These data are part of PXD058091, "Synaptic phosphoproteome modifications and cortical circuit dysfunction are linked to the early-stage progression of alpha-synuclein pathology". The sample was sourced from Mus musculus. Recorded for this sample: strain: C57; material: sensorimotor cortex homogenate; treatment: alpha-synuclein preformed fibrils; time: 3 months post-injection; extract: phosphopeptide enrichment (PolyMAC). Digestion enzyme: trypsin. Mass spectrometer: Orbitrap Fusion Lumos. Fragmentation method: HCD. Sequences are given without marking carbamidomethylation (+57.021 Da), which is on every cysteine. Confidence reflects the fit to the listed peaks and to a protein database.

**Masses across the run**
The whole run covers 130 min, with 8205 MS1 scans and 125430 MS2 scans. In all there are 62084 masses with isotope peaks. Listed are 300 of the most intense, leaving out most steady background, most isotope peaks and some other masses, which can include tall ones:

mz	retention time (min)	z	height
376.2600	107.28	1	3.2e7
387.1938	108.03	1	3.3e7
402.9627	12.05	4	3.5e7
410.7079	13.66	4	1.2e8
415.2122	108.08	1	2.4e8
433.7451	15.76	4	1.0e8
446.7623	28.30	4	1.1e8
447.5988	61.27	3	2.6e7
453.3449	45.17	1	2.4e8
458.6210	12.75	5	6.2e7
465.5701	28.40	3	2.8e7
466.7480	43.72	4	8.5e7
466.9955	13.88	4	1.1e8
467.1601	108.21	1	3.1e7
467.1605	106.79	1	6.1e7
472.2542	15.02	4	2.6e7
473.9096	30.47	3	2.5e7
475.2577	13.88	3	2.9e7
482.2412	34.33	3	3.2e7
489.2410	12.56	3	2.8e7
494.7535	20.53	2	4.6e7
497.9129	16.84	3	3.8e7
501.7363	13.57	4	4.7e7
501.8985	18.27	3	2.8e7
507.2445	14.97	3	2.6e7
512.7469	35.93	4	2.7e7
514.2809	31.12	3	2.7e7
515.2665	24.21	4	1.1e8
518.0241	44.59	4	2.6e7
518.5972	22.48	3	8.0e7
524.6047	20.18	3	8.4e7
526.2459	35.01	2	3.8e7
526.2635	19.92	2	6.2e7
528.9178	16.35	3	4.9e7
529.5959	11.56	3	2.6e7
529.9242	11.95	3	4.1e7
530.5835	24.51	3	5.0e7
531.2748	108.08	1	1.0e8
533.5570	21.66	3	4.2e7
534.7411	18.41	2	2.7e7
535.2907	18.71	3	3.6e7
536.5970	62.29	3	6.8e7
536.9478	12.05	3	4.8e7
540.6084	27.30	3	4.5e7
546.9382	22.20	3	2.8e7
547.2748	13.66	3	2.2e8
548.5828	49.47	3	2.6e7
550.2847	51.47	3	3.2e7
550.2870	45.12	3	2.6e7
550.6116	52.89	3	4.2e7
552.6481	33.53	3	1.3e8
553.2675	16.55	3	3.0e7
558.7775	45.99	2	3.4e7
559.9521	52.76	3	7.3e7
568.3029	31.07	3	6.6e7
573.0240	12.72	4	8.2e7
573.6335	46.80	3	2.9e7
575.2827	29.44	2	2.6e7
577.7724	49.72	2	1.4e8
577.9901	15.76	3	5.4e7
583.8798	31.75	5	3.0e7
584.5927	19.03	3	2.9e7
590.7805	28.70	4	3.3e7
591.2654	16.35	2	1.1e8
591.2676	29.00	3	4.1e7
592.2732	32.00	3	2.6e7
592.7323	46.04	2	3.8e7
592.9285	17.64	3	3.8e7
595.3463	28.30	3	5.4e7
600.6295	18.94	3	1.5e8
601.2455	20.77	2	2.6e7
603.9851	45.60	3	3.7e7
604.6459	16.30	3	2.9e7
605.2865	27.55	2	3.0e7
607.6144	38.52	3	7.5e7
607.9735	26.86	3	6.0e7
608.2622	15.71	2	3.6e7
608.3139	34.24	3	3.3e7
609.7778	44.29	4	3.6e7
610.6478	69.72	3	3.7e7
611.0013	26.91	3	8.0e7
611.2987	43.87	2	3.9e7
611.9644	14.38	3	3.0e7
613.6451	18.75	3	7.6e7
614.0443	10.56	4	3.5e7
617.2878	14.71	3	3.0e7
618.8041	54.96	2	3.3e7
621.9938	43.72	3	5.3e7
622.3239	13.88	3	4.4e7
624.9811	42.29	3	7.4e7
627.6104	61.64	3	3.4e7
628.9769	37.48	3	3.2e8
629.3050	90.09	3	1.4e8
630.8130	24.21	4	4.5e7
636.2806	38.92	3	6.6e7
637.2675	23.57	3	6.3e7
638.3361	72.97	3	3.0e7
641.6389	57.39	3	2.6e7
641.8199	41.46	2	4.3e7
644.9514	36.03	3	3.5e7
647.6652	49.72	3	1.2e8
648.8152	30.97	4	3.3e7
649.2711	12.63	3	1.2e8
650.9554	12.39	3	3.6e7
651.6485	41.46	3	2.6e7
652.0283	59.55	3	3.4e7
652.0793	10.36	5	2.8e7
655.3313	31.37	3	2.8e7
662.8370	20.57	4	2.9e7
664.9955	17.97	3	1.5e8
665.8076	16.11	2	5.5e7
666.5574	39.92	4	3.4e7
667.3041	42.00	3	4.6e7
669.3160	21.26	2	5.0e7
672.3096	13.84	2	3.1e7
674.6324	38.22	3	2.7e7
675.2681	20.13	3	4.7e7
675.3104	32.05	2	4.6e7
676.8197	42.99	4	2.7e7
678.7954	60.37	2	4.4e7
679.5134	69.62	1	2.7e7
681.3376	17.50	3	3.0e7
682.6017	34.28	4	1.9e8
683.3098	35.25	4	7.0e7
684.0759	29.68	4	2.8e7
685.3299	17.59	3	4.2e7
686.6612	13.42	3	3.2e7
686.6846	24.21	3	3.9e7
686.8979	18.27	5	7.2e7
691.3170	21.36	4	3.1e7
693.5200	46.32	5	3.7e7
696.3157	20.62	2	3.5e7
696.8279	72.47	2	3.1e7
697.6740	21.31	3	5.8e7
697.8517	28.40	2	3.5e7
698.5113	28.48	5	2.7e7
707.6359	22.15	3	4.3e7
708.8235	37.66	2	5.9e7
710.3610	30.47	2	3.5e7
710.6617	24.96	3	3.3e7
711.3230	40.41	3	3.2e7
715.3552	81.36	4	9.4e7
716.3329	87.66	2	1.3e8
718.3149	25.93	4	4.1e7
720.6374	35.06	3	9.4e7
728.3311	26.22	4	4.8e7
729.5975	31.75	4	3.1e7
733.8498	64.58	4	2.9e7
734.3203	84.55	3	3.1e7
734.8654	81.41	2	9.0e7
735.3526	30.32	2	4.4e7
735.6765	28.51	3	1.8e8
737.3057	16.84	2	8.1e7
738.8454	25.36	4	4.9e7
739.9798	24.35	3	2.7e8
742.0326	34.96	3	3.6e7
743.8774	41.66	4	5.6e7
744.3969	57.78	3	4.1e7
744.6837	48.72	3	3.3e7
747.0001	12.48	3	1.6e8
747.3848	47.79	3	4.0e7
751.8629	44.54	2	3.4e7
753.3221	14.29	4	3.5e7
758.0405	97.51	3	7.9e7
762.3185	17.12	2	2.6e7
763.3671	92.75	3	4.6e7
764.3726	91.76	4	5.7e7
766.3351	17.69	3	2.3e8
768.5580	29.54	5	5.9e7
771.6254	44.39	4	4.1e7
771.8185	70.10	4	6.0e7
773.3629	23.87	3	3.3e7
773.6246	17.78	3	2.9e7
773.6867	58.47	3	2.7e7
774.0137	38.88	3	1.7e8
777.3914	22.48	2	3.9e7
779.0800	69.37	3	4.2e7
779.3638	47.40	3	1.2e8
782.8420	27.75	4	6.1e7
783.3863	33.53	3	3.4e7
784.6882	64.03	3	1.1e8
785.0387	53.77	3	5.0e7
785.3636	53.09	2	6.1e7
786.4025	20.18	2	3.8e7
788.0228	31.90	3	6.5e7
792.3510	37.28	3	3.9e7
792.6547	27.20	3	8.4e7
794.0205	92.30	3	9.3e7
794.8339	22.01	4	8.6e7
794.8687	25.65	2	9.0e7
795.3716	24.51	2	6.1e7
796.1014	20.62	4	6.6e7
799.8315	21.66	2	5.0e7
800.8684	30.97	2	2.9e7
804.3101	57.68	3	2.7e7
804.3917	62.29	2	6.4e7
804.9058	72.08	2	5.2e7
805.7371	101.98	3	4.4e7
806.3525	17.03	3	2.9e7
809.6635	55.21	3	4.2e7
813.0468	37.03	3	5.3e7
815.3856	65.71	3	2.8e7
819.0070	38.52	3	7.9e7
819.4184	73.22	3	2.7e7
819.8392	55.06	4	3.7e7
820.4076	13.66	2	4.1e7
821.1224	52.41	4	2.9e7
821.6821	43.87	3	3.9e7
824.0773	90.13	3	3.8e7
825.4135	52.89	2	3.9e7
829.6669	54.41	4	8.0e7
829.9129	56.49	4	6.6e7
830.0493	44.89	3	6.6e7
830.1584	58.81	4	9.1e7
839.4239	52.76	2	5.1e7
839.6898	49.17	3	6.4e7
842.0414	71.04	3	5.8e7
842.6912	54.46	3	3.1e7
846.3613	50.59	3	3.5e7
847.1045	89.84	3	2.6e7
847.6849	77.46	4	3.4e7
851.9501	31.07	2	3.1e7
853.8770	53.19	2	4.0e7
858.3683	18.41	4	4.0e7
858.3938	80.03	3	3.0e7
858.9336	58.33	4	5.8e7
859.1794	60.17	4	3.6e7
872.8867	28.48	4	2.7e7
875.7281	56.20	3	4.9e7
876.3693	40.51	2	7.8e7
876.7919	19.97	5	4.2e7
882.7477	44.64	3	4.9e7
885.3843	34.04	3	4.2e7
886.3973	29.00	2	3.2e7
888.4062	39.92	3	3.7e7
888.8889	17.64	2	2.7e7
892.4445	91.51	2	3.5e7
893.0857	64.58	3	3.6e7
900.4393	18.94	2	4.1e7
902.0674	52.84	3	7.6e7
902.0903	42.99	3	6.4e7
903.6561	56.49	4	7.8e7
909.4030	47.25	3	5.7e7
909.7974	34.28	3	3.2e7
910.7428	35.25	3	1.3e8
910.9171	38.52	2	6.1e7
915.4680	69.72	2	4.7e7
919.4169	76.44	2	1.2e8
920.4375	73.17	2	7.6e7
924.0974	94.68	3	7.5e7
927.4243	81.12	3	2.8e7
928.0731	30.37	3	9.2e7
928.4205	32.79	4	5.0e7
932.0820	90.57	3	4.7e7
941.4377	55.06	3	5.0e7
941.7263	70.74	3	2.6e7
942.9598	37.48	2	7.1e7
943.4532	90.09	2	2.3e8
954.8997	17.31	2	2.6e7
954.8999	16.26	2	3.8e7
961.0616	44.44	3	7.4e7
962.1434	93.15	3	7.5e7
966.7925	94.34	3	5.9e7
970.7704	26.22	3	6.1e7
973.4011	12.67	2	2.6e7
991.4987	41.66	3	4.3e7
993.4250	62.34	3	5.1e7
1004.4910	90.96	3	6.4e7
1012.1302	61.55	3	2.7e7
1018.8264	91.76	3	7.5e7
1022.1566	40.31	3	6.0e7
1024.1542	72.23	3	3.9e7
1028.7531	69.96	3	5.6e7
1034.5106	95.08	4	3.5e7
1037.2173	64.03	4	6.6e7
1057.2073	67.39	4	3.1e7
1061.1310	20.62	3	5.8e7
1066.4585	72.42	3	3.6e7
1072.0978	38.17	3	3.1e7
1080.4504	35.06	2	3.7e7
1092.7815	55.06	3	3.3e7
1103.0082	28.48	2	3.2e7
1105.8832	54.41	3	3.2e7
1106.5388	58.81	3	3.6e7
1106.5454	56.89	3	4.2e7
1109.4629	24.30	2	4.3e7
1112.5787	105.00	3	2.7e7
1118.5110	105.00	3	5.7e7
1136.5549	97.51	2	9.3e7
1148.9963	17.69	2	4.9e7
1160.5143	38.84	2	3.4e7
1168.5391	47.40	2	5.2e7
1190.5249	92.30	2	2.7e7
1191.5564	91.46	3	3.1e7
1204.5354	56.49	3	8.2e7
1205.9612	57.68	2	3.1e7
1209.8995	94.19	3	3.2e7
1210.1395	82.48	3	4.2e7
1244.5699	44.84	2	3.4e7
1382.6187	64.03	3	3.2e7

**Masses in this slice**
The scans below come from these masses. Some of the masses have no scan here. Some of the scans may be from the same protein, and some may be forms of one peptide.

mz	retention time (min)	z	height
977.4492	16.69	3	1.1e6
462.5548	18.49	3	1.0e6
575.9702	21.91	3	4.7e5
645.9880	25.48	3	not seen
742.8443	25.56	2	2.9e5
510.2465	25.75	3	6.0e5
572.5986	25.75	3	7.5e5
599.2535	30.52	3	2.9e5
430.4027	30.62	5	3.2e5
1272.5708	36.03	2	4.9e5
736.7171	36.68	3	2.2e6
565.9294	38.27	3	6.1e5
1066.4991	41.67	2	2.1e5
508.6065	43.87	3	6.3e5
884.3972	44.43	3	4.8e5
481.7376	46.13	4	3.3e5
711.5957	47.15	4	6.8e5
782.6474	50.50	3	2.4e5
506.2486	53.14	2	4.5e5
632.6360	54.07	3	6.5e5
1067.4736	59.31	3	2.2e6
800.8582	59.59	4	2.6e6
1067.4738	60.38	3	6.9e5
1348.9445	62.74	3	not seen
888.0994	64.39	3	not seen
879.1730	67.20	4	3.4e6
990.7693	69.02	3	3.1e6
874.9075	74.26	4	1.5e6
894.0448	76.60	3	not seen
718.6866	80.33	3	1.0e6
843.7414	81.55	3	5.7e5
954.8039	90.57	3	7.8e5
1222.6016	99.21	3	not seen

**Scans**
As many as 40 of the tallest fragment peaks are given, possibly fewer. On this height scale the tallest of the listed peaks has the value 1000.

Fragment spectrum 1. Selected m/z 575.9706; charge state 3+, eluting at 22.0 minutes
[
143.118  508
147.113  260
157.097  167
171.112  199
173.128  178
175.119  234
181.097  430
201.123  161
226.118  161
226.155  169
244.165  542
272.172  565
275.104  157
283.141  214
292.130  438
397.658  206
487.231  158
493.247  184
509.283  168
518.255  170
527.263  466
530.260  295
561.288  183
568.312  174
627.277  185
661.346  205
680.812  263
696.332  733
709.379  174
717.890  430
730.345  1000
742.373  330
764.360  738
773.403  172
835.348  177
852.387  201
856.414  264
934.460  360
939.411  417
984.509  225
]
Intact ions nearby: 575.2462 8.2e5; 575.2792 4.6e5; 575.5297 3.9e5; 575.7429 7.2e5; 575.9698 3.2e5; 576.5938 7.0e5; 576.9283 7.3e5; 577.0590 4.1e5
Peptide call: YQLSIHKNPNASEPK 0.99
Source protein: Sodium/potassium-transporting ATPase subunit alpha-1 (Atp1a1, Q8VDN2)
Annotated peaks: y2 244.165, b2 292.130, y13^2+ 717.890, y7 742.373, y8 856.414, y1 147.113, internal PNA 283.141, y12^2+ 661.346, y10^2+ 561.288, y13-NH3^2+ 709.379, y14-NH3^2+ 773.403, y2-H2O 226.155, b2-NH3 275.104

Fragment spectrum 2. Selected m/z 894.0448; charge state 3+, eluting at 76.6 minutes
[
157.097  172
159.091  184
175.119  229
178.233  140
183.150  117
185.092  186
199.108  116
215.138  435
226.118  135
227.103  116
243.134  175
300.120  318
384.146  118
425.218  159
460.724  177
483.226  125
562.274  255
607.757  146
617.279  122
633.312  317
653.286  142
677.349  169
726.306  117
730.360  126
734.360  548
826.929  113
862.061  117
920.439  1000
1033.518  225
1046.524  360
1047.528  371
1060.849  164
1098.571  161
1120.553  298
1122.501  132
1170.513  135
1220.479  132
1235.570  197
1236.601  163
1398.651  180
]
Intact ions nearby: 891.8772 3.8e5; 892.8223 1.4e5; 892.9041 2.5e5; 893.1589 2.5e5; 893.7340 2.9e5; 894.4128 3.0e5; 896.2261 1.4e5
Peptide call: LEPSDLS[Phospho]EDSEYDSIWTAHSYR 0.50; or LEPSDLSEDS[Phospho]EYDSIWTAHSYR 0.25; or LEPS[Phospho]DLSEDSEYDSIWTAHSYR 0.25
Source protein: Rho guanine nucleotide exchange factor 7 (Arhgef7, Q9ES28)
Annotated peaks for the first candidate: y7 920.439, y6 734.360, a2 215.138, internal PSD 300.120, y5 633.312, y9 1120.553, y4 562.274, y1 175.119, y8 1033.518, y10 1235.570, internal PS 185.092, immonium W 159.091, y11 1398.651, y7^2+ 460.724, b2 243.134, internal PS-CO 157.097, y3 425.218, y20-H3PO4^2+ 1170.513, internal EP 227.103, internal EP-CO 199.108

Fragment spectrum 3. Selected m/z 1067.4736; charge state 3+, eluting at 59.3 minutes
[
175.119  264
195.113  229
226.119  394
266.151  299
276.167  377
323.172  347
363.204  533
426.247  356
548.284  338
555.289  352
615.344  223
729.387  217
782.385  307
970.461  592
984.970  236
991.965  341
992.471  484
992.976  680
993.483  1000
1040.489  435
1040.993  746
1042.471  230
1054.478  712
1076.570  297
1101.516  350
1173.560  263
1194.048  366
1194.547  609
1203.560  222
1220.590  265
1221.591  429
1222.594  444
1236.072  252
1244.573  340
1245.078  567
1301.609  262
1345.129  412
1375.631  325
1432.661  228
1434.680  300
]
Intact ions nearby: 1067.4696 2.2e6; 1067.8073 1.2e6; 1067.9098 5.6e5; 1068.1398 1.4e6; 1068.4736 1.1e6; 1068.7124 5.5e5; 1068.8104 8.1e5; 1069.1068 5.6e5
Peptide call: VDNSSLTGESEPQTRS[Phospho]PDFTNENPLETR 0.75; or VDNSSLTGESEPQT[Phospho]RSPDFTNENPLETR 0.10; or something unlisted 0.15
Source protein: Sodium/potassium-transporting ATPase subunit alpha-1 (Atp1a1, Q8VDN2)
Annotated peaks for the first candidate: y17-H3PO4^2+ 2nd isotope 993.483, y17-H3PO4^2+ isotope 992.976, y17-H3PO4^2+ 992.471, y2 276.167, y10 1220.590, y1 175.119, y12 1432.661, y5 615.344, y10-NH3 1203.560, y6 729.387

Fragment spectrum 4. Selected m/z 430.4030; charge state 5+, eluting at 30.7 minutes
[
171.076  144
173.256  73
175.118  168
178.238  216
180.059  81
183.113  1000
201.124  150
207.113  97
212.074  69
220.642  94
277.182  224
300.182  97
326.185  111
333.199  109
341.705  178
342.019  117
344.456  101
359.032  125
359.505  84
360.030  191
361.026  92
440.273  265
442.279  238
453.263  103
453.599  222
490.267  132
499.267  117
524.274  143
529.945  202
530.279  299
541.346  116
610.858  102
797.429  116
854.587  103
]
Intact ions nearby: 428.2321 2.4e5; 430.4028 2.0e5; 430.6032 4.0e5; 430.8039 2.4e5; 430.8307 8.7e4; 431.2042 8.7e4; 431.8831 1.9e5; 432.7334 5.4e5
Peptide call: EVSM[Oxidation]DDHKLS[Phospho]LDELHRK 0.80; or EVS[Phospho]M[Oxidation]DDHKLSLDELHRK 0.05
Source protein: Sodium/potassium-transporting ATPase subunit alpha-1 (Atp1a1, Q8VDN2)
Annotated peaks for the first candidate: y3 440.273, y4^2+ 277.182, y5^2+ 341.705, a2 201.124, y8-H3PO4^2+ 490.267, y6 797.429, y10-H3PO4^2+ 610.858, y3^2+ 220.642

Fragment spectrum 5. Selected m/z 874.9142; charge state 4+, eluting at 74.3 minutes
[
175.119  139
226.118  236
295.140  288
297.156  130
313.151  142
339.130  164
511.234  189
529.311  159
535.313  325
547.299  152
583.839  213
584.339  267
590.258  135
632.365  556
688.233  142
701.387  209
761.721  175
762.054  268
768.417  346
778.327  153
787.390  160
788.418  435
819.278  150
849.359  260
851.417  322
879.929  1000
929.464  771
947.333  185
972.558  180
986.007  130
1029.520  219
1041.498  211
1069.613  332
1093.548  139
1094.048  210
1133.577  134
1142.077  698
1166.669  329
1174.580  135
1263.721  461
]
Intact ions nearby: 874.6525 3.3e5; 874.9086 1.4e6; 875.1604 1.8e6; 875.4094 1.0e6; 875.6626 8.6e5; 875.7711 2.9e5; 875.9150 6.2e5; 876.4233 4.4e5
Peptide call: [Gln->pyro-Glu]-QSGT[Phospho]PPGMGAPGIPGASIVGGAGGREPSTTSGGGQLNR 0.65; or [Gln->pyro-Glu]-QS[Phospho]GTPPGMGAPGIPGASIVGGAGGREPSTTSGGGQLNR 0.25
Source protein: RAB11-binding protein RELCH (Relch, Q148V7)
Annotated peaks for the first candidate: y19^2+ 879.929, y20^2+ 929.464, y25^2+ 1142.077, y18^2+ 851.417, y25^3+ isotope 762.054, b10-H3PO4 849.359, internal GAP 226.118, y22^2+ 1029.520, y24^2+ isotope 1094.048, internal PPGMGA 511.234, b10 947.333, y25^3+ 761.721, b4-H3PO4 339.130, y16^2+ 787.390, b9-H3PO4 778.327, b8 819.278, internal PGAS 313.151, b7 688.233, y1 175.119, y24^2+ 1093.548, b7-H3PO4 590.258, y12 1174.580, y21^2+ 986.007

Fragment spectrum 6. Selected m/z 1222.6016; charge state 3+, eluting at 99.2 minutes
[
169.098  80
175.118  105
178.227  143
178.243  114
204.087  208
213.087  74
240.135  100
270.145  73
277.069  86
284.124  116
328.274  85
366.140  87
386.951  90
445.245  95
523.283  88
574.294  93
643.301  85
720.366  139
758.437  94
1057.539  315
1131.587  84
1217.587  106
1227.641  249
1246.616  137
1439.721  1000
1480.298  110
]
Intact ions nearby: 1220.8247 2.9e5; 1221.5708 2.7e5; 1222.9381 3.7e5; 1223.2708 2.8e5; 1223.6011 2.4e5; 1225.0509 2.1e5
Peptide call: S[Phospho]LSGTLTELDDKLSSGLTSGALPDAVNQQLEAAQR 0.10; or SLS[Phospho]GTLTELDDKLSSGLTSGALPDAVNQQLEAAQR 0.10; or SLSGTLTELDDKLSSGLTS[Phospho]GALPDAVNQQLEAAQR 0.05; or SLSGTLTELDDKLS[Phospho]SGLTSGALPDAVNQQLEAAQR 0.05; or something unlisted 0.70
Source protein: Dystonin (Dst, Q91ZU6), if the peptide is right
Annotated peaks for the first candidate: y13 1439.721, y9 1057.539, y11 1227.641, y13^2+ 720.366, internal PDA 284.124, y1 175.118, y5 574.294, internal PD 213.087, b3-H3PO4 270.145

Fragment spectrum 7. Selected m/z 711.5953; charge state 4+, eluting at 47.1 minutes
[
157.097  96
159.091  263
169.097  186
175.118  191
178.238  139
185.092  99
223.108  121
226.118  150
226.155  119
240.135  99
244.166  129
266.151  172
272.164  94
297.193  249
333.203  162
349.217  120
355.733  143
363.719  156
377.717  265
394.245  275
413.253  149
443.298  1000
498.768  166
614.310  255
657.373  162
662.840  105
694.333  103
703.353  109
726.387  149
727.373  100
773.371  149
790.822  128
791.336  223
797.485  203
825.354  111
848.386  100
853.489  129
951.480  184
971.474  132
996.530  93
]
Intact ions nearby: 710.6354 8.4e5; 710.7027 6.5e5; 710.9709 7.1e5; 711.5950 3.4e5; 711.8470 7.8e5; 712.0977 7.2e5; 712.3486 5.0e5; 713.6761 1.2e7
Peptide call: KPPAPPS[Phospho]PVQSQS[Phospho]PSTNWSPAVPAKK 0.65; or KPPAPPS[Phospho]PVQSQSPS[Phospho]TNWSPAVPAKK 0.10; or KPPAPPS[Phospho]PVQSQSPST[Phospho]NWSPAVPAKK 0.10; or something unlisted 0.15
Source protein: Serine/arginine repetitive matrix protein 1 (Srrm1, Q52KI8)
Annotated peaks for the first candidate: y4 443.298, b4 394.245, b8-H3PO4^2+ 377.717, immonium W 159.091, internal PAK 297.193, y8 797.485, internal PA 169.097, b9 951.480, internal PPA 266.151, b7-H3PO4 657.373, y14-H3PO4^2+ 726.387, y7^2+ 355.733, b9-H3PO4 853.489, b2 226.155, internal PS 185.092, internal PS-CO 157.097

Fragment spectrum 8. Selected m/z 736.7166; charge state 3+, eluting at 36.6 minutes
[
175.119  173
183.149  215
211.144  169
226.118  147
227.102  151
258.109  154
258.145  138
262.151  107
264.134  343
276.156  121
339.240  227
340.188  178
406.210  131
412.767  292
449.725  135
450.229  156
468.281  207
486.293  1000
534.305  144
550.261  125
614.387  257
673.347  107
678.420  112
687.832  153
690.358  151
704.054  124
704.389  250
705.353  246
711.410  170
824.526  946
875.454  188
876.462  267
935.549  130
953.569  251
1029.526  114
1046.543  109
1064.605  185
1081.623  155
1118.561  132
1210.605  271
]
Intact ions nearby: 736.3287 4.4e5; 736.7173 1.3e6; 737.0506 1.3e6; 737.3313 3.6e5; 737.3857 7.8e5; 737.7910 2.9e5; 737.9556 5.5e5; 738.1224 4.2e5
Peptide call: KNYKSS[Phospho]PEIQEPIKPLEK 0.75; or KNYKS[Phospho]SPEIQEPIKPLEK 0.20
Source protein: RAB11-binding protein RELCH (Relch, Q148V7)
Annotated peaks for the first candidate: y4 486.293, y7 824.526, y7^2+ 412.767, y5 614.387, y8 953.569, precursor-H3PO4^3+ isotope 704.389, internal PIK 339.240, internal PI-CO 183.149, y4-H2O 468.281, y9-NH3 1064.605, internal PEI 340.188, internal PI 211.144, y9 1081.623, internal QE 258.109, internal PE 227.102, b6-H3PO4 690.358, b2-NH3 226.118, b4 534.305, y2-H2O 258.145, b3 406.210, y8-H2O 935.549, precursor-H3PO4^3+ 704.054, y2 276.156, internal PIKPLE 678.420

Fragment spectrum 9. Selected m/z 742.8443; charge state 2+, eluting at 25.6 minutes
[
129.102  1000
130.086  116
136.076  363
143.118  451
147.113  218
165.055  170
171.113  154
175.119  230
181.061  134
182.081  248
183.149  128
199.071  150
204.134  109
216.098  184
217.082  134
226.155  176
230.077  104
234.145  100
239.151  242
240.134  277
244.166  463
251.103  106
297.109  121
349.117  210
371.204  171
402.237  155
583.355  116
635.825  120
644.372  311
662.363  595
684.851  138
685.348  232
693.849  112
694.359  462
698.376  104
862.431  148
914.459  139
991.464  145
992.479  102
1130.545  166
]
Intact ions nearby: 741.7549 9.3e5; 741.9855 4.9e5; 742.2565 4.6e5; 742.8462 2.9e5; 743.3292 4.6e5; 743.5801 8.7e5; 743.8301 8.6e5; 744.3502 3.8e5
Peptide call: QKS[Phospho]FSEDVISHK 0.95
Source protein: Dystonin (Dst, Q91ZU6)
Annotated peaks: y1-H2O 129.102, b2-NH3 240.134, b2-H2O 239.151, y1 147.113, y3 371.204, y10-H3PO4 1130.545, y8 914.459, y1-NH3 130.086, y5 583.355, precursor-H3PO4^2+ 693.849, y6 698.376

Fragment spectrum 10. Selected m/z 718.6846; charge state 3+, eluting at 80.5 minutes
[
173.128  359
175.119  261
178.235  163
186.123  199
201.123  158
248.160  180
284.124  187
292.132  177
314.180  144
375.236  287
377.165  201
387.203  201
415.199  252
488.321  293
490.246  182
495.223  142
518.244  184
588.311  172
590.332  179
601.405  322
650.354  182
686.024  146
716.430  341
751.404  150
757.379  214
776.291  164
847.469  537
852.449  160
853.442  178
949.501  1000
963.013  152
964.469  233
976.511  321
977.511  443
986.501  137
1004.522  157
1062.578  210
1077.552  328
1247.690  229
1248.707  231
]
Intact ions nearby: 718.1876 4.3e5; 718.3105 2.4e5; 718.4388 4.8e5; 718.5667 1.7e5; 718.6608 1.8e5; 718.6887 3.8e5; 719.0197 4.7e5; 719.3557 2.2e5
Peptide call: MS[Phospho]GFIYQGKLPTTGMTITK 0.98
Source protein: Rho guanine nucleotide exchange factor 7 (Arhgef7, Q9ES28)
Annotated peaks: y9 949.501, y12 1247.690, y10 1062.578, b5-H3PO4 518.244, y6 650.354, y2 248.160, y8 852.449, y18-H3PO4^2+ 963.013, y7 751.404, precursor-H3PO4^3+ 686.024, internal QGK 314.180

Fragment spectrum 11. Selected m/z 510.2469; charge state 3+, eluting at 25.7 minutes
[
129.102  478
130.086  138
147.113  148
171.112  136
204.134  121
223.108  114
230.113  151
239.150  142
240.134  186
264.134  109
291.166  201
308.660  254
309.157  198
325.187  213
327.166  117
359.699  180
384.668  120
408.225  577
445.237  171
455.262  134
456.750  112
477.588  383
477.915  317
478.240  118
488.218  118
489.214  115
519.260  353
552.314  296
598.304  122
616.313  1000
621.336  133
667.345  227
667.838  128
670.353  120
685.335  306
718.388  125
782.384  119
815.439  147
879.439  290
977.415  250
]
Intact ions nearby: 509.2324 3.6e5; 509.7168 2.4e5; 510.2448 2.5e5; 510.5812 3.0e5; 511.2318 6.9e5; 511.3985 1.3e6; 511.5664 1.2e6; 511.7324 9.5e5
Peptide call: PPTQKPPS[Phospho]PPMSGK 0.99
Source protein: Abl interactor 2 (Abi2, P62484)
Annotated peaks: y6 616.313, b8-H3PO4^2+ 408.225, y1-H2O 129.102, precursor-H3PO4^3+ 477.588, y5 519.260, y7-H3PO4 685.335, b5 552.314, y9-H3PO4 879.439, y6^2+ 308.660, y9 977.415, y13-H3PO4^2+ 667.345, b6^2+ 325.187, y3 291.166, internal PTQ-H2O 309.157, internal TQ 230.113, y1 147.113, b8-H3PO4 815.439, y1-NH3 130.086, internal PTQK 455.262, y6-H2O 598.304, y2 204.134, y8-H3PO4 782.384, internal PTQ 327.166, y9^2+ 489.214, b9-H3PO4^2+ 456.750

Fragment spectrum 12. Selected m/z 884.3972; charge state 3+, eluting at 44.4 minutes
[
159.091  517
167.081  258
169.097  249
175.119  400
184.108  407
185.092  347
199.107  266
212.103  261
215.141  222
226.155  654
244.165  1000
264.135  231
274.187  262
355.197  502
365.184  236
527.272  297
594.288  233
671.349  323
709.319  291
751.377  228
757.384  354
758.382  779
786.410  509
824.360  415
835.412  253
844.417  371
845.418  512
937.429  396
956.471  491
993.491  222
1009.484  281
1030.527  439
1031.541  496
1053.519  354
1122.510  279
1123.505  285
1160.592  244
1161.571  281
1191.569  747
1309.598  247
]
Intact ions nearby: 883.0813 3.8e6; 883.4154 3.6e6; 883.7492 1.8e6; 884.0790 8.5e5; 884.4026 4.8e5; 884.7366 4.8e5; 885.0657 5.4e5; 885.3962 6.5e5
Peptide call: LTNPKS[Phospho]PDPDPTGQNALDDSAASMK selected as M+1 0.80; or something unlisted 0.20
Source protein: Aftiphilin (Aftph, Q80WT5), if the peptide is right
Annotated peaks: y8 824.360, y9 937.429, y7 709.319, y11 isotope 1123.505, y11 1122.510, y3 365.184, y6 594.288, b2 215.141

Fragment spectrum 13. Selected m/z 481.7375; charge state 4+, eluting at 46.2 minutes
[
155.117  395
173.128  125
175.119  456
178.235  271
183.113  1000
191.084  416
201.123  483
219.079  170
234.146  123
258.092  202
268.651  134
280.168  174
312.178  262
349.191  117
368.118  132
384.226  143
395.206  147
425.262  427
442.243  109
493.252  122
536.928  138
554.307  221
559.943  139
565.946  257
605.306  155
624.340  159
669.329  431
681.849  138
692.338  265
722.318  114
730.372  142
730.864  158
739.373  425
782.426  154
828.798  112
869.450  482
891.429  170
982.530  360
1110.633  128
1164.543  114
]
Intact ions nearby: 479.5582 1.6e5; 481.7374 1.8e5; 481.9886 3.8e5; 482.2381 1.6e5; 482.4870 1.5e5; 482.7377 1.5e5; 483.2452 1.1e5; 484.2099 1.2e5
Peptide call: EVSMDDHKLSLDELHR 0.99
Source protein: Sodium/potassium-transporting ATPase subunit alpha-1 (Atp1a1, Q8VDN2)
Annotated peaks: a2 201.123, y7 869.450, y1 175.119, y5 669.329, y3 425.262, y12^2+ 739.373, internal SM-CO 191.084, y8 982.530, y2 312.178, y14^3+ 565.946, y4 554.307, internal SM 219.079, y10^2+ 624.340, y12-NH3^2+ 730.864, y6 782.426, y12-H2O^2+ 730.372, y11^2+ 681.849, y13^3+ 536.928, y4-H2O^2+ 268.651, internal DDH 368.118, y9 1110.633, y12^3+ 493.252

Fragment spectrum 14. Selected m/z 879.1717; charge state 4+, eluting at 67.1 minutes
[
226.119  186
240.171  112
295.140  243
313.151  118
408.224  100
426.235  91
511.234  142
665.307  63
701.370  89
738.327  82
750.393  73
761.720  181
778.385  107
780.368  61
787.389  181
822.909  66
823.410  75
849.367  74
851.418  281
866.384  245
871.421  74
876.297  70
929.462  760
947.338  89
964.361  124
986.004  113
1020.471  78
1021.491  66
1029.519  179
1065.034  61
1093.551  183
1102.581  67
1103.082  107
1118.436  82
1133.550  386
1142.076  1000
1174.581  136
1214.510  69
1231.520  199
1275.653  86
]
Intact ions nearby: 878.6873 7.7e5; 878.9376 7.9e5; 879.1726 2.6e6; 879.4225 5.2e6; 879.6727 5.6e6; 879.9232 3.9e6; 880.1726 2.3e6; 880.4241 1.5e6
Peptide call: QSGT[Phospho]PPGMGAPGIPGASIVGGAGGREPSTTSGGGQLNR 0.60; or QS[Phospho]GTPPGMGAPGIPGASIVGGAGGREPSTTSGGGQLNR 0.30
Source protein: RAB11-binding protein RELCH (Relch, Q148V7)
Annotated peaks for the first candidate: y25^2+ 1142.076, y20^2+ 929.462, b13-H3PO4 1133.550, y18^2+ 851.418, b10-H3PO4 866.384, b13 1231.520, internal GAP 226.119, y24^2+ 1093.551, y25^3+ 761.720, y16^2+ 787.389, y22^2+ 1029.519, internal PPGMGA 511.234, y12 1174.581, b10 964.361, internal PGAS 313.151, y21^2+ 986.004, y16-H2O^2+ 778.385, internal PGASI 426.235, y7 701.370, b10-NH3 947.338, y28^2+ 1275.653, b8-H3PO4 738.327, b12 1118.436, y17^2+ isotope 823.410, b9-NH3 876.297, y17^2+ 822.909, y23^2+ 1065.034

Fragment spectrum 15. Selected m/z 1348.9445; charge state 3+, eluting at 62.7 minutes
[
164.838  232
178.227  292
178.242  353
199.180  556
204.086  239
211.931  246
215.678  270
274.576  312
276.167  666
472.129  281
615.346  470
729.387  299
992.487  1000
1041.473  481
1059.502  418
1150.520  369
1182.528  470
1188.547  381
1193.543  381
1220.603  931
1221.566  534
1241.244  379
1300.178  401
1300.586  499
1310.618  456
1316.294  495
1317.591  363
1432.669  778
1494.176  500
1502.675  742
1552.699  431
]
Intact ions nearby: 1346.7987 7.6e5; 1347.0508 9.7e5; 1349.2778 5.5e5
Peptide call: IISAN[Deamidated]GCKVDNSSLTGESEPQT[Phospho]RSPDFTNENPLETR 0.35; or IISANGCKVDNSSLTGESEPQTRS[Phospho]PDFTNENPLETR selected as M+1 0.15; or IISANGCKVDN[Deamidated]SSLTGESEPQT[Phospho]RSPDFTNENPLETR 0.10; or something unlisted 0.40
Source protein: Sodium/potassium-transporting ATPase subunit alpha-1 (Atp1a1, Q8VDN2), if the peptide is right
Annotated peaks for the first candidate: y17-H3PO4^2+ 992.487, y10 1220.603, y12 1432.669, y13-NH3 1502.675, y2 276.167, a2 199.180, precursor-H3PO4^3+ 1316.294, y17^2+ 1041.473, y5 615.346, b10 1059.502, y21-H3PO4^2+ 1193.543, y11-H2O 1317.591, y6 729.387

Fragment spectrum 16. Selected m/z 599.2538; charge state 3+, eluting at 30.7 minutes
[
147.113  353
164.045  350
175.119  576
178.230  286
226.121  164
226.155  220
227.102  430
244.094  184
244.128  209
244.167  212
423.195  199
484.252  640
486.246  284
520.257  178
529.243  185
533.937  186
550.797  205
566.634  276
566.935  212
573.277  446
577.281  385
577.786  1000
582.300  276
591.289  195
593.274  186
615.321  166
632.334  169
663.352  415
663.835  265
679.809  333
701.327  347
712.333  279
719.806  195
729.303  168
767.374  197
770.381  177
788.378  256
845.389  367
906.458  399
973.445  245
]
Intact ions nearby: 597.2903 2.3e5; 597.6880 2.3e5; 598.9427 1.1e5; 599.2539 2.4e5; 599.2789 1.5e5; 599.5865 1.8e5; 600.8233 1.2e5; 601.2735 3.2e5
Peptide call: IKS[Phospho]FDS[Phospho]LGSQSSHSR 0.90
Source protein: Rho guanine nucleotide exchange factor 7 (Arhgef7, Q9ES28)
Annotated peaks: y1 175.119, y5 573.277, y8 845.389, y6 701.327, y4 486.246, y7 788.378, y8^2+ 423.195

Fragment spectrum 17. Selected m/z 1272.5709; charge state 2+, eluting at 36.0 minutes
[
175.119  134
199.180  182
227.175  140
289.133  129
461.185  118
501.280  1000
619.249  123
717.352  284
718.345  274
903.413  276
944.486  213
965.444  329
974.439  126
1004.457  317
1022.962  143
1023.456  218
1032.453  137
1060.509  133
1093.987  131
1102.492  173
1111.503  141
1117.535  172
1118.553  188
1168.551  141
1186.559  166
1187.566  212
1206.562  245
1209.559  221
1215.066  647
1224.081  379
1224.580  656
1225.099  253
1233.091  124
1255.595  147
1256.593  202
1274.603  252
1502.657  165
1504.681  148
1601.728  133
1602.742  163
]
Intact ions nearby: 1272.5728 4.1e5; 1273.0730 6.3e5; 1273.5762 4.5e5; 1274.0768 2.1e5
Peptide call: IISANGCKVDNSS[Phospho]LTGESEPQTR selected as M+1 0.75; or IISANGCKVDNS[Phospho]SLTGESEPQTR selected as M+1 0.10; or something unlisted 0.15
Source protein: Sodium/potassium-transporting ATPase subunit alpha-1 (Atp1a1, Q8VDN2)
Annotated peaks for the first candidate: y4 501.280, y9 1004.457, y6 717.352, y8 903.413, y11-H3PO4 isotope 1187.566, a2 199.180, y10 1117.535, y11-H3PO4 1186.559, y14-H3PO4 1502.657, y15-H3PO4 isotope 1602.742, b2 227.175, y1 175.119, y15-H3PO4 1601.728

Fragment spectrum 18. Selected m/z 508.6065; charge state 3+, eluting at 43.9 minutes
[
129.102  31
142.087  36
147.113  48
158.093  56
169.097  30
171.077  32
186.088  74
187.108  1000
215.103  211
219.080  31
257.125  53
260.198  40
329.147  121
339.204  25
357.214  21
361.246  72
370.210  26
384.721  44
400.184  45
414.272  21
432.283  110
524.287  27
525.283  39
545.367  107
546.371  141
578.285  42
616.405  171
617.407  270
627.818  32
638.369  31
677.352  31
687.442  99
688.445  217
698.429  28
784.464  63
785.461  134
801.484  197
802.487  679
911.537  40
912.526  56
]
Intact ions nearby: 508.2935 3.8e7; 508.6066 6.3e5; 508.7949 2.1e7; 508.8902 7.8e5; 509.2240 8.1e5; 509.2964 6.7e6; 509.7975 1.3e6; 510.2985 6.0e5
Peptide call: GIVVYTGDRTVMGR 0.60; or something unlisted 0.40
Source protein: Sodium/potassium-transporting ATPase subunit alpha-1 (Atp1a1, Q8VDN2), if the peptide is right
Annotated peaks: y1-NH3 158.093, y10^2+ 578.285, y11^2+ 627.818, y12^2+ 677.352

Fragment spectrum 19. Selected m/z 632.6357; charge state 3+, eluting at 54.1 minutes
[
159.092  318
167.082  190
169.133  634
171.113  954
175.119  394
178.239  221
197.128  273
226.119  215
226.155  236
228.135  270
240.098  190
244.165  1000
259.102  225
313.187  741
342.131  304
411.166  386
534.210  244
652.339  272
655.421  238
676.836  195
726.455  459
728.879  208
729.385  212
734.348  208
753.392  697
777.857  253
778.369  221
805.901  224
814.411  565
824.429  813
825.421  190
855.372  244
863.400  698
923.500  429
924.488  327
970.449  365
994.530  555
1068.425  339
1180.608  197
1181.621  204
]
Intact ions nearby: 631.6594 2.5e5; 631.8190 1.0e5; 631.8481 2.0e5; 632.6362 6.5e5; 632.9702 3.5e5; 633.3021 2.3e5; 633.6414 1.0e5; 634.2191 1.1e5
Peptide call: AVGNSDGDWAVATLKS[Phospho]PK 0.99
Source protein: Protein shisa-9 (Shisa9, Q9CZN4)
Annotated peaks: y2 244.165, b2 171.113, y7 824.429, y3-H3PO4 313.187, y16^2+ 863.400, y6 753.392, y16-H3PO4^2+ 814.411, y9 994.530, y7-H3PO4 726.455, y8 923.500, y3 411.166, immonium W 159.092, y5 652.339, b3 228.135, y14^2+ 777.857, y6-H3PO4 655.421, y2-H2O 226.155, internal GNS 259.102, y14-H3PO4^2+ isotope 729.385, y13^2+ 734.348, y14-H3PO4^2+ 728.879, y10 isotope 1181.621, y10 1180.608, y12^2+ 676.836

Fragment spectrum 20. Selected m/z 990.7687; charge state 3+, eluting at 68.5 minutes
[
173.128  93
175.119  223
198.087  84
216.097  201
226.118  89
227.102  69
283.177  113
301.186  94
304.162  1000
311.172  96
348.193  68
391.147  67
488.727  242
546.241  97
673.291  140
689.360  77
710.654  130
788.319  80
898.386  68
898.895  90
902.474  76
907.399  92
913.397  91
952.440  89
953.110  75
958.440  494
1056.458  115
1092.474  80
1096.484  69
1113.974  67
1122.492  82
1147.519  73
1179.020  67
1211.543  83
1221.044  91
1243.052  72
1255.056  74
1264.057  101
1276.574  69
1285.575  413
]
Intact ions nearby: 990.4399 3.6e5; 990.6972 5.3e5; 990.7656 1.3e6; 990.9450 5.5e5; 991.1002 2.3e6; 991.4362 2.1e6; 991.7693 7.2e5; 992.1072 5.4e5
Peptide call: AGSIS[Phospho]TLDSLDFARYSDDGNRETDER 0.15; or AGSISTLDS[Phospho]LDFARYSDDGNRETDER 0.10; or AGSISTLDSLDFARYS[Phospho]DDGNRETDER 0.10; or AGSIST[Phospho]LDSLDFARYSDDGNRETDER 0.10; or something unlisted 0.55
Source protein: RAB11-binding protein RELCH (Relch, Q148V7), if the peptide is right
Annotated peaks for the first candidate: y2 304.162, y8-H2O 958.440, y8^2+ 488.727, y1 175.119, b3 216.097, y9^2+ 546.241, b4-H2O 311.172, y15-NH3^2+ 907.399, b3-H2O 198.087, y20-NH3^2+ 1179.020

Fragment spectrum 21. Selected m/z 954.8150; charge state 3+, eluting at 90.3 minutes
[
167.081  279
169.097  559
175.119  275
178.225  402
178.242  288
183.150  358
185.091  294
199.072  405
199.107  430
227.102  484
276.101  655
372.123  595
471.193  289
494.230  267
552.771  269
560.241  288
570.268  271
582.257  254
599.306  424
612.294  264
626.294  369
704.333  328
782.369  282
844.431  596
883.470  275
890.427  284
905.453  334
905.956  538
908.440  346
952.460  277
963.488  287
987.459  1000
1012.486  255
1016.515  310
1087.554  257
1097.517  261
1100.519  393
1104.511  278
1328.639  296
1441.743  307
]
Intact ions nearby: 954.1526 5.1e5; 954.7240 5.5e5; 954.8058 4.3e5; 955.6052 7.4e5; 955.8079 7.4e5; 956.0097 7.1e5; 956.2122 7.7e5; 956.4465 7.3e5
Peptide call: LPLTRS[Phospho]QNNFVAILDLPEGEHQYK 0.55; or LPLT[Phospho]RSQNNFVAILDLPEGEHQYK 0.35
Source protein: 5'-AMP-activated protein kinase subunit beta-1 (Prkab1, Q9R078)
Annotated peaks for the first candidate: y8 987.459, y9 1100.519, b10^2+ 626.294, a2 183.150, y5 704.333, y12 1441.743, y11 1328.639, b9 1104.511, b9^2+ 552.771, y8^2+ 494.230

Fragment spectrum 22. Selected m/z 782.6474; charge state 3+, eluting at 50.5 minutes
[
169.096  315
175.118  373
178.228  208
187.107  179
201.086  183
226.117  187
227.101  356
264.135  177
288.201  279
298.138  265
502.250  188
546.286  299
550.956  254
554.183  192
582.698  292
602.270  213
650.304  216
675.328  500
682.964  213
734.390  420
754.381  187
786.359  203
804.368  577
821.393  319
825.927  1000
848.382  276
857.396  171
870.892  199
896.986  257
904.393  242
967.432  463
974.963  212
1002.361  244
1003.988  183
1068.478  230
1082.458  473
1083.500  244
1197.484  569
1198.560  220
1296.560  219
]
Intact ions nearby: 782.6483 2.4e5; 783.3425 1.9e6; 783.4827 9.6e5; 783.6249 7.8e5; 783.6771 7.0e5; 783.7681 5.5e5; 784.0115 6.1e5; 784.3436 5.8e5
Peptide call: FRGS[Phospho]GDTSNFDDYEEEEIR 0.85; or FRGSGDT[Phospho]SNFDDYEEEEIR 0.05
Source protein: cAMP-dependent protein kinase catalytic subunit beta (Prkacb, P68181)
Annotated peaks for the first candidate: y6 804.368, y9 1197.484, y5 675.328, y8 1082.458, y7 967.432, y1 175.118, y4 546.286, y2 288.201, b9 1002.361, b9-H3PO4 904.393, b6-H3PO4 602.270, y6-H2O 786.359

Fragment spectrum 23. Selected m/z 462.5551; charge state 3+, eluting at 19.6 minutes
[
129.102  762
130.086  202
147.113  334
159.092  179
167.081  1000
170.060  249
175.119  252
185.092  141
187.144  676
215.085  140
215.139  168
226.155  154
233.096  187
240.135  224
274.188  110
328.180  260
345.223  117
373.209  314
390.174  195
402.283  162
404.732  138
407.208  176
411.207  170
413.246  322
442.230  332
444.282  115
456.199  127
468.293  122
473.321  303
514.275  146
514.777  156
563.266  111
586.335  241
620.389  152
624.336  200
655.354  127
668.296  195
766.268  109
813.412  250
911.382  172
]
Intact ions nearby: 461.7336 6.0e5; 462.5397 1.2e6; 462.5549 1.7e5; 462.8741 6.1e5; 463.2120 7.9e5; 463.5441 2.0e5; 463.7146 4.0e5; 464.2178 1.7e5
Peptide call: KPS[Phospho]DEEFAVRK 0.99
Source protein: Rho guanine nucleotide exchange factor 7 (Arhgef7, Q9ES28)
Annotated peaks: y1-H2O 129.102, y1 147.113, y4 473.321, y1-NH3 130.086, b6-H3PO4 668.296, y3 402.283, b2 226.155, y5 620.389, b6 766.268

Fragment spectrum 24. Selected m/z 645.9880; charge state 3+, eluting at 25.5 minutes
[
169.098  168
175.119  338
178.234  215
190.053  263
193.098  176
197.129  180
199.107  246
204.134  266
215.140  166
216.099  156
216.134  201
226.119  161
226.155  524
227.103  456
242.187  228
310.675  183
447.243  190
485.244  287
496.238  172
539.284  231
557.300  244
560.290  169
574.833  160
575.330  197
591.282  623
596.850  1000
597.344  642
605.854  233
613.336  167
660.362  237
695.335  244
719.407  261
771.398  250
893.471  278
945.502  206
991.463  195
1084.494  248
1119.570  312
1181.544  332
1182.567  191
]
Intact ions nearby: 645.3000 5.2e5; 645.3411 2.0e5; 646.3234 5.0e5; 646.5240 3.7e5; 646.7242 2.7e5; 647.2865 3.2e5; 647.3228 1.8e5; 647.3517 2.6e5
Peptide call: APKPEPVPEPKEPS[Phospho]PEK 0.90
Source protein: Serine/arginine repetitive matrix protein 1 (Srrm1, Q52KI8)
Annotated peaks: y10-H3PO4 1119.570, y8-H3PO4 893.471, b7 719.407, y14-H3PO4^2+ 771.398, y5-H3PO4 539.284, b9 945.502, y8 991.463, y8-H3PO4^2+ 447.243, b6^2+ 310.675, y8^2+ 496.238, y10-H3PO4^2+ 560.290, b2 169.098, precursor-H3PO4^3+ 613.336

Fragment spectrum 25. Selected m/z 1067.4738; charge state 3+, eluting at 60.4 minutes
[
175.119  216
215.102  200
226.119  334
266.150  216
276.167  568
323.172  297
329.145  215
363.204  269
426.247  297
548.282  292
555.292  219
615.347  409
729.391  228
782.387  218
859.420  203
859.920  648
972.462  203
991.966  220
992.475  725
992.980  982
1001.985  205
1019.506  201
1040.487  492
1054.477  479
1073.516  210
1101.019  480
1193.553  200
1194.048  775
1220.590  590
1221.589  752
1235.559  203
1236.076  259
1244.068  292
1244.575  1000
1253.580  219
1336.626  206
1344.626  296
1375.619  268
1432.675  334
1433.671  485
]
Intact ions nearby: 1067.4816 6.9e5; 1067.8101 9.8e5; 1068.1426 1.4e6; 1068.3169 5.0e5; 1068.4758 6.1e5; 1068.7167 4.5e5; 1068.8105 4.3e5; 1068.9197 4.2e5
Peptide call: VDNSSLTGESEPQTRS[Phospho]PDFTNENPLETR 0.80; or VDNSSLTGESEPQT[Phospho]RSPDFTNENPLETR 0.10
Source protein: Sodium/potassium-transporting ATPase subunit alpha-1 (Atp1a1, Q8VDN2)
Annotated peaks for the first candidate: y17-H3PO4^2+ isotope 992.980, y10 isotope 1221.589, y17-H3PO4^2+ 992.475, y10 1220.590, y2 276.167, y12 isotope 1433.671, y5 615.347, y12 1432.675, y22-H3PO4^2+ 1244.068, y6 729.391, y1 175.119, b3 329.145, y9 1073.516, b2 215.102, y21-H3PO4^2+ 1193.553

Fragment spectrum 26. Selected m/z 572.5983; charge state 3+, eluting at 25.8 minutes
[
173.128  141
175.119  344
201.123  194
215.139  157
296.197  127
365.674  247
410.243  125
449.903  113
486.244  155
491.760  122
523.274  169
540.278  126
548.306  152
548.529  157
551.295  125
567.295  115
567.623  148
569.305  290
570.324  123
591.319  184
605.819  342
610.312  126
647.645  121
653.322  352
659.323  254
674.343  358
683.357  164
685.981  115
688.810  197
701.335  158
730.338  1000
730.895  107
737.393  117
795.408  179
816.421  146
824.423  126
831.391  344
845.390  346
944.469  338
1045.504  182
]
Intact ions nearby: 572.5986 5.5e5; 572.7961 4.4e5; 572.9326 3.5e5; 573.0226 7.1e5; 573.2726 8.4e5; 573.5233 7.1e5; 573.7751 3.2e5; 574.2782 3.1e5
Compared with scan 16, this peptide measures about 79.97 Da lighter. Shared peaks include that scan's y1, y4, y6 and y8.
Peptide call: IKSFDS[Phospho]LGSQSSHSR 0.50; or IKS[Phospho]FDSLGSQSSHSR 0.45
Source protein: Rho guanine nucleotide exchange factor 7 (Arhgef7, Q9ES28)
Annotated peaks for the first candidate: y8 845.390, y1 175.119, y13-H3PO4^2+ 688.810, b5 591.319, b10-H3PO4^2+ 523.274, y6 701.335, y4 486.244

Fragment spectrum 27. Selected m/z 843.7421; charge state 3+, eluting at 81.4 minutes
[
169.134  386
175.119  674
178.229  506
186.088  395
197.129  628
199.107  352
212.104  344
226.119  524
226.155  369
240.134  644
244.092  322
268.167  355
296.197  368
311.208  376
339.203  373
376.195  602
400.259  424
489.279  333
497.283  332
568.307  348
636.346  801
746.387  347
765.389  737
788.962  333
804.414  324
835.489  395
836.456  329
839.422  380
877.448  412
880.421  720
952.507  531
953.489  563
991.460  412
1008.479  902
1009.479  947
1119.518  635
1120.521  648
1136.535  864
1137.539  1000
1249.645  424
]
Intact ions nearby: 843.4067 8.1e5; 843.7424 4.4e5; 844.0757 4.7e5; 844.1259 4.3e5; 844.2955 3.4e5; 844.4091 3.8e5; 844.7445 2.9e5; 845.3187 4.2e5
Peptide call: GLS[Phospho]VEKQDLQTLQQDEFLNSR selected as M+1 0.99
Source protein: Aftiphilin (Aftph, Q80WT5)
Annotated peaks: y9 isotope 1137.539, y8 isotope 1009.479, y8 1008.479, y9 1136.535, y5 636.346, y6 765.389, y7 880.421, y1 175.119, y9-NH3 isotope 1120.521, b3-H3PO4 240.134, y9-NH3 1119.518, y3 376.195, b9-H3PO4 952.507, y8-NH3 991.460, b8-H3PO4 839.422, b4-H3PO4 339.203, y4 489.279, internal QD 244.092

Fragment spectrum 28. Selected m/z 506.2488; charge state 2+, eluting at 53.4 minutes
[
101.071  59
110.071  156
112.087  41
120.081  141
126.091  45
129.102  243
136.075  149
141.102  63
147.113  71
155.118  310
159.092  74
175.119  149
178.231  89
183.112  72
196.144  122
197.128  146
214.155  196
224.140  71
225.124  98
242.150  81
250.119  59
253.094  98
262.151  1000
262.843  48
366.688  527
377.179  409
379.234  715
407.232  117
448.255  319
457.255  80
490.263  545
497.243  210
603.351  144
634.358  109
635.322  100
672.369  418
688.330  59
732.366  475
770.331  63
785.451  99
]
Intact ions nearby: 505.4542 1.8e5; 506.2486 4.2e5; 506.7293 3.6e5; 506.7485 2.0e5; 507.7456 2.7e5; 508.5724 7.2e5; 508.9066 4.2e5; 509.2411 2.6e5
Peptide call: QLS[Phospho]LLDSR 0.99
Source protein: Dystonin (Dst, Q91ZU6)
Annotated peaks: y2 262.151, y4 490.263, y6-H3PO4 672.369, y3 377.179, precursor-H2O^2+ 497.243, a2 214.155, y1 175.119, y5 603.351, b5 635.322, y7-H3PO4 785.451, b2-NH3 225.124, b2 242.150, precursor-H3PO4^2+ 457.255, b2-H2O 224.140, a1 101.071, immonium R-NH3 112.087

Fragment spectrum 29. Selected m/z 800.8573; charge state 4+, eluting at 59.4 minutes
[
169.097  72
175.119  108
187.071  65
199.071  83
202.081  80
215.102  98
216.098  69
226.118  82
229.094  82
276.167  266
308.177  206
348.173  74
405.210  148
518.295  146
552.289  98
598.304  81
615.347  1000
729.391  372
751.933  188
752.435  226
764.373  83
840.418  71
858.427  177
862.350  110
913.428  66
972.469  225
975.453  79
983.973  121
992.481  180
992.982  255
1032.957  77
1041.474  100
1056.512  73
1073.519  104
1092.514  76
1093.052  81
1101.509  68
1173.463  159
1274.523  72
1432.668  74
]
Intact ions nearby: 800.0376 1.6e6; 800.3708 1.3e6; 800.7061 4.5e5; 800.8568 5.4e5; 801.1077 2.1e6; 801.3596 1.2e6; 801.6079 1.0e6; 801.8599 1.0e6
Peptide call: VDNSSLTGESEPQTRS[Phospho]PDFTNENPLETR 0.75; or VDNSSLTGESEPQT[Phospho]RSPDFTNENPLETR 0.10
Source protein: Sodium/potassium-transporting ATPase subunit alpha-1 (Atp1a1, Q8VDN2)
Annotated peaks for the first candidate: y5 615.347, y6 729.391, y2 276.167, y17-H3PO4^2+ isotope 992.982, y8 972.469, y5^2+ 308.177, y17-H3PO4^2+ 992.481, y7 858.427, y3 405.210, y4 518.295, y1 175.119, y9 1073.519, y17^2+ 1041.474, b2 215.102, internal PQ 226.118, internal NS 202.081, y17-NH3^2+ 1032.957, y12 1432.668, y7-H2O 840.418, internal TN 216.098, internal GE 187.071

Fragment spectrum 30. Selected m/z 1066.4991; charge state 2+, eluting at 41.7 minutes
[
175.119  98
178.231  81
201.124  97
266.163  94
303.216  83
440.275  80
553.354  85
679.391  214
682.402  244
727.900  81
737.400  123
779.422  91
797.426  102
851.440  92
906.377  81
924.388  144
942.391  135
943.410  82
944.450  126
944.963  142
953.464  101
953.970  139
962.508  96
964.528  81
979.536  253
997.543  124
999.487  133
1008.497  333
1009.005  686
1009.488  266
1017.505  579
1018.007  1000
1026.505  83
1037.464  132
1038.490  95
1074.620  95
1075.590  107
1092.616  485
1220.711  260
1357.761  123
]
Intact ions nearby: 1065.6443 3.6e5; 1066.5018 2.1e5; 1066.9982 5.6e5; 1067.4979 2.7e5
Peptide call: EVSMDDHKLS[Phospho]LDELHRK 0.99
Source protein: Sodium/potassium-transporting ATPase subunit alpha-1 (Atp1a1, Q8VDN2)
Annotated peaks: precursor-H3PO4^2+ isotope 1018.007, precursor-H3PO4^2+ 1017.505, y9-H3PO4 1092.616, y10-H3PO4 1220.711, y8-H3PO4 979.536, y5 682.402, y11-H3PO4^2+ 679.391, b8-H2O 924.388, b8 942.391, b9-H2O 1037.464, b16-H3PO4^2+ 944.450, y11-H3PO4 1357.761, y6 797.426, a2 201.124, internal HK 266.163, y6-H2O 779.422, y4 553.354, y2 303.216, b15-H2O^2+ 906.377, y3 440.275

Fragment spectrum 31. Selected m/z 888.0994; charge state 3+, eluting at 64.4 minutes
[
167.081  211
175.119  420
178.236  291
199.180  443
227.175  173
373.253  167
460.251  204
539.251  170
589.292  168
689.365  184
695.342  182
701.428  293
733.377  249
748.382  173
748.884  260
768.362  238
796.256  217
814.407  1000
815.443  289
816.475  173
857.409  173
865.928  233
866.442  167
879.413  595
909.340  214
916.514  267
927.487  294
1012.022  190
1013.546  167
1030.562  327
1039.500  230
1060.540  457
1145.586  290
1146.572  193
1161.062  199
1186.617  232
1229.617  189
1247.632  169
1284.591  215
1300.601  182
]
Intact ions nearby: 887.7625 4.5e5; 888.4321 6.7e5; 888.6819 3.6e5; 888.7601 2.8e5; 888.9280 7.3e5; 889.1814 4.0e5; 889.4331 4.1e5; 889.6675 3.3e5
Peptide call: LLQS[Phospho]QYRSLDMTDNTNSQLVVR selected as M+1 0.60; or LLQSQYRS[Phospho]LDMTDNTNSQLVVR selected as M+1 0.30
Source protein: Rho guanine nucleotide exchange factor 7 (Arhgef7, Q9ES28)
Annotated peaks for the first candidate: a2 199.180, y1 175.119, y9 1030.562, y6 701.428, y10 1145.586, y8 916.514, b10-H3PO4 1186.617, b10 1284.591, y11-NH3 1229.617, b2 227.175, y3 373.253, y9-NH3 1013.546

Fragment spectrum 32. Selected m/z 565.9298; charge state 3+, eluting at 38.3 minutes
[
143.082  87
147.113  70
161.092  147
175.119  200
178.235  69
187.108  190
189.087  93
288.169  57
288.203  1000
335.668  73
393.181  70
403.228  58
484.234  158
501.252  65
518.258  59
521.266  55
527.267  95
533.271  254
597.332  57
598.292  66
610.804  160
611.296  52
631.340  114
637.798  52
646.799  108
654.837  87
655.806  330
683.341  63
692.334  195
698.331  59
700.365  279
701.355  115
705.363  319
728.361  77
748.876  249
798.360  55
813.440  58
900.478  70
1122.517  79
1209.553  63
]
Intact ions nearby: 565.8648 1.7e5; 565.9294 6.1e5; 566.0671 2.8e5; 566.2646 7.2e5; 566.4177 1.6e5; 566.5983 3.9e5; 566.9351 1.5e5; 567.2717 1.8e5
Peptide call: TSTDRHSLS[Phospho]LDDIR 0.99
Source protein: FERM domain-containing protein 6 (Frmd6, Q8C0V9)
Annotated peaks: y2 288.203, b12-H3PO4^2+ 655.806, y12-H3PO4^2+ 705.363, y6-H3PO4 700.365, precursor-H3PO4^3+ 533.271, y13-H3PO4^2+ 748.876, y1 175.119, b9-H3PO4^2+ 484.234, a2 161.092, y5 631.340, b2 189.087, y11-H3PO4^2+ 654.837, y8-H3PO4 900.478, b7^2+ 393.181, b11-H3PO4^2+ 598.292, y4 518.258, y7-H3PO4 813.440, y3 403.228, y10-NH3^2+ 637.798

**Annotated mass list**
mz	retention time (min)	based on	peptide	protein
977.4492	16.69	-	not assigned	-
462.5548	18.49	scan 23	KPS[Phospho]DEEFAVRK	Arhgef7
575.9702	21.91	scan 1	YQLSIHKNPNASEPK	Atp1a1
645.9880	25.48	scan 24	APKPEPVPEPKEPS[Phospho]PEK	Srrm1
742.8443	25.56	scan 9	QKS[Phospho]FSEDVISHK	Dst
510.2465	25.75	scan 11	PPTQKPPS[Phospho]PPMSGK	Abi2
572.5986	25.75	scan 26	IKSFDS[Phospho]LGSQSSHSR (site uncertain)	Arhgef7
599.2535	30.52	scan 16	IKS[Phospho]FDS[Phospho]LGSQSSHSR	Arhgef7
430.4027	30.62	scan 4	EVSM[Oxidation]DDHKLS[Phospho]LDELHRK (site uncertain)	Atp1a1
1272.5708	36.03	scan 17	IISANGCKVDNSS[Phospho]LTGESEPQTR selected as M+1 (site uncertain)	Atp1a1
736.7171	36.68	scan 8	KNYKSS[Phospho]PEIQEPIKPLEK (site uncertain)	Relch
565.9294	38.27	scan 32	TSTDRHSLS[Phospho]LDDIR	Frmd6
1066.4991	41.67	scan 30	EVSMDDHKLS[Phospho]LDELHRK	Atp1a1
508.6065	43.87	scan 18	GIVVYTGDRTVMGR (uncertain)	Atp1a1, if the peptide is right
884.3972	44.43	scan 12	LTNPKS[Phospho]PDPDPTGQNALDDSAASMK selected as M+1 (uncertain)	Aftph, if the peptide is right
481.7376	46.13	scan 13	EVSMDDHKLSLDELHR	Atp1a1
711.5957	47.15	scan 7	KPPAPPS[Phospho]PVQSQS[Phospho]PSTNWSPAVPAKK (site uncertain)	Srrm1
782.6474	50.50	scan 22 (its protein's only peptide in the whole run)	FRGS[Phospho]GDTSNFDDYEEEEIR (site uncertain)	Prkacb (rests on one peptide)
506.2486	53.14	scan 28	QLS[Phospho]LLDSR	Dst
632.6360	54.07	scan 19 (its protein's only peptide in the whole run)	AVGNSDGDWAVATLKS[Phospho]PK	Shisa9 (rests on one peptide)
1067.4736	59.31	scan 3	VDNSSLTGESEPQTRS[Phospho]PDFTNENPLETR (site uncertain)	Atp1a1
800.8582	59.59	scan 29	VDNSSLTGESEPQTRS[Phospho]PDFTNENPLETR (site uncertain)	Atp1a1
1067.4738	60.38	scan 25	VDNSSLTGESEPQTRS[Phospho]PDFTNENPLETR (site uncertain)	Atp1a1
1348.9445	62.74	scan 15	IISAN[Deamidated]GCKVDNSSLTGESEPQT[Phospho]RSPDFTNENPLETR (only a guess)	Atp1a1, if the peptide is right
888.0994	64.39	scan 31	LLQS[Phospho]QYRSLDMTDNTNSQLVVR selected as M+1 (site uncertain)	Arhgef7
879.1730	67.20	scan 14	QSGT[Phospho]PPGMGAPGIPGASIVGGAGGREPSTTSGGGQLNR (site uncertain)	Relch
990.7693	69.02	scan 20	AGSIS[Phospho]TLDSLDFARYSDDGNRETDER (only a guess)	Relch, if the peptide is right
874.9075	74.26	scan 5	[Gln->pyro-Glu]-QSGT[Phospho]PPGMGAPGIPGASIVGGAGGREPSTTSGGGQLNR (site uncertain)	Relch
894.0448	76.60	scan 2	LEPSDLS[Phospho]EDSEYDSIWTAHSYR (site uncertain)	Arhgef7
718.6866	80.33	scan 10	MS[Phospho]GFIYQGKLPTTGMTITK	Arhgef7
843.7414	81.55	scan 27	GLS[Phospho]VEKQDLQTLQQDEFLNSR selected as M+1	Aftph
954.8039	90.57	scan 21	LPLTRS[Phospho]QNNFVAILDLPEGEHQYK (site uncertain)	Prkab1
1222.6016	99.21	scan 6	S[Phospho]LSGTLTELDDKLSSGLTSGALPDAVNQQLEAAQR (only a guess)	Dst, if the peptide is right

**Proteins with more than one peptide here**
- Scans 1, 3, 4, 13, 17, 25, 29 and 30: 5 peptides of Sodium/potassium-transporting ATPase subunit alpha-1 (Atp1a1, Q8VDN2). These scans cover residues 38-54, 205-240 and 488-502 of its 1023 residues. Scans 15 and 18 may belong here too.
- Scans 2, 10, 16, 23, 26 and 31: 5 peptides of Rho guanine nucleotide exchange factor 7 (Arhgef7, Q9ES28). These scans cover residues 130-144, 148-169, 496-514, 671-681 and 744-765 of its 862 residues.
- Scans 5, 8 and 14: 2 peptides of RAB11-binding protein RELCH (Relch, Q148V7). These scans cover residues 140-177 and 239-256 of its 1216 residues. Scan 20 may belong here too.
- Scans 7 and 24: 2 peptides of Serine/arginine repetitive matrix protein 1 (Srrm1, Q52KI8). These scans cover residues 247-263 and 804-829 of its 946 residues.
- Scans 9 and 28: 2 peptides of Dystonin (Dst, Q91ZU6). These scans cover residues 3892-3903 and 5405-5412 of its 7393 residues. Scan 6 may belong here too.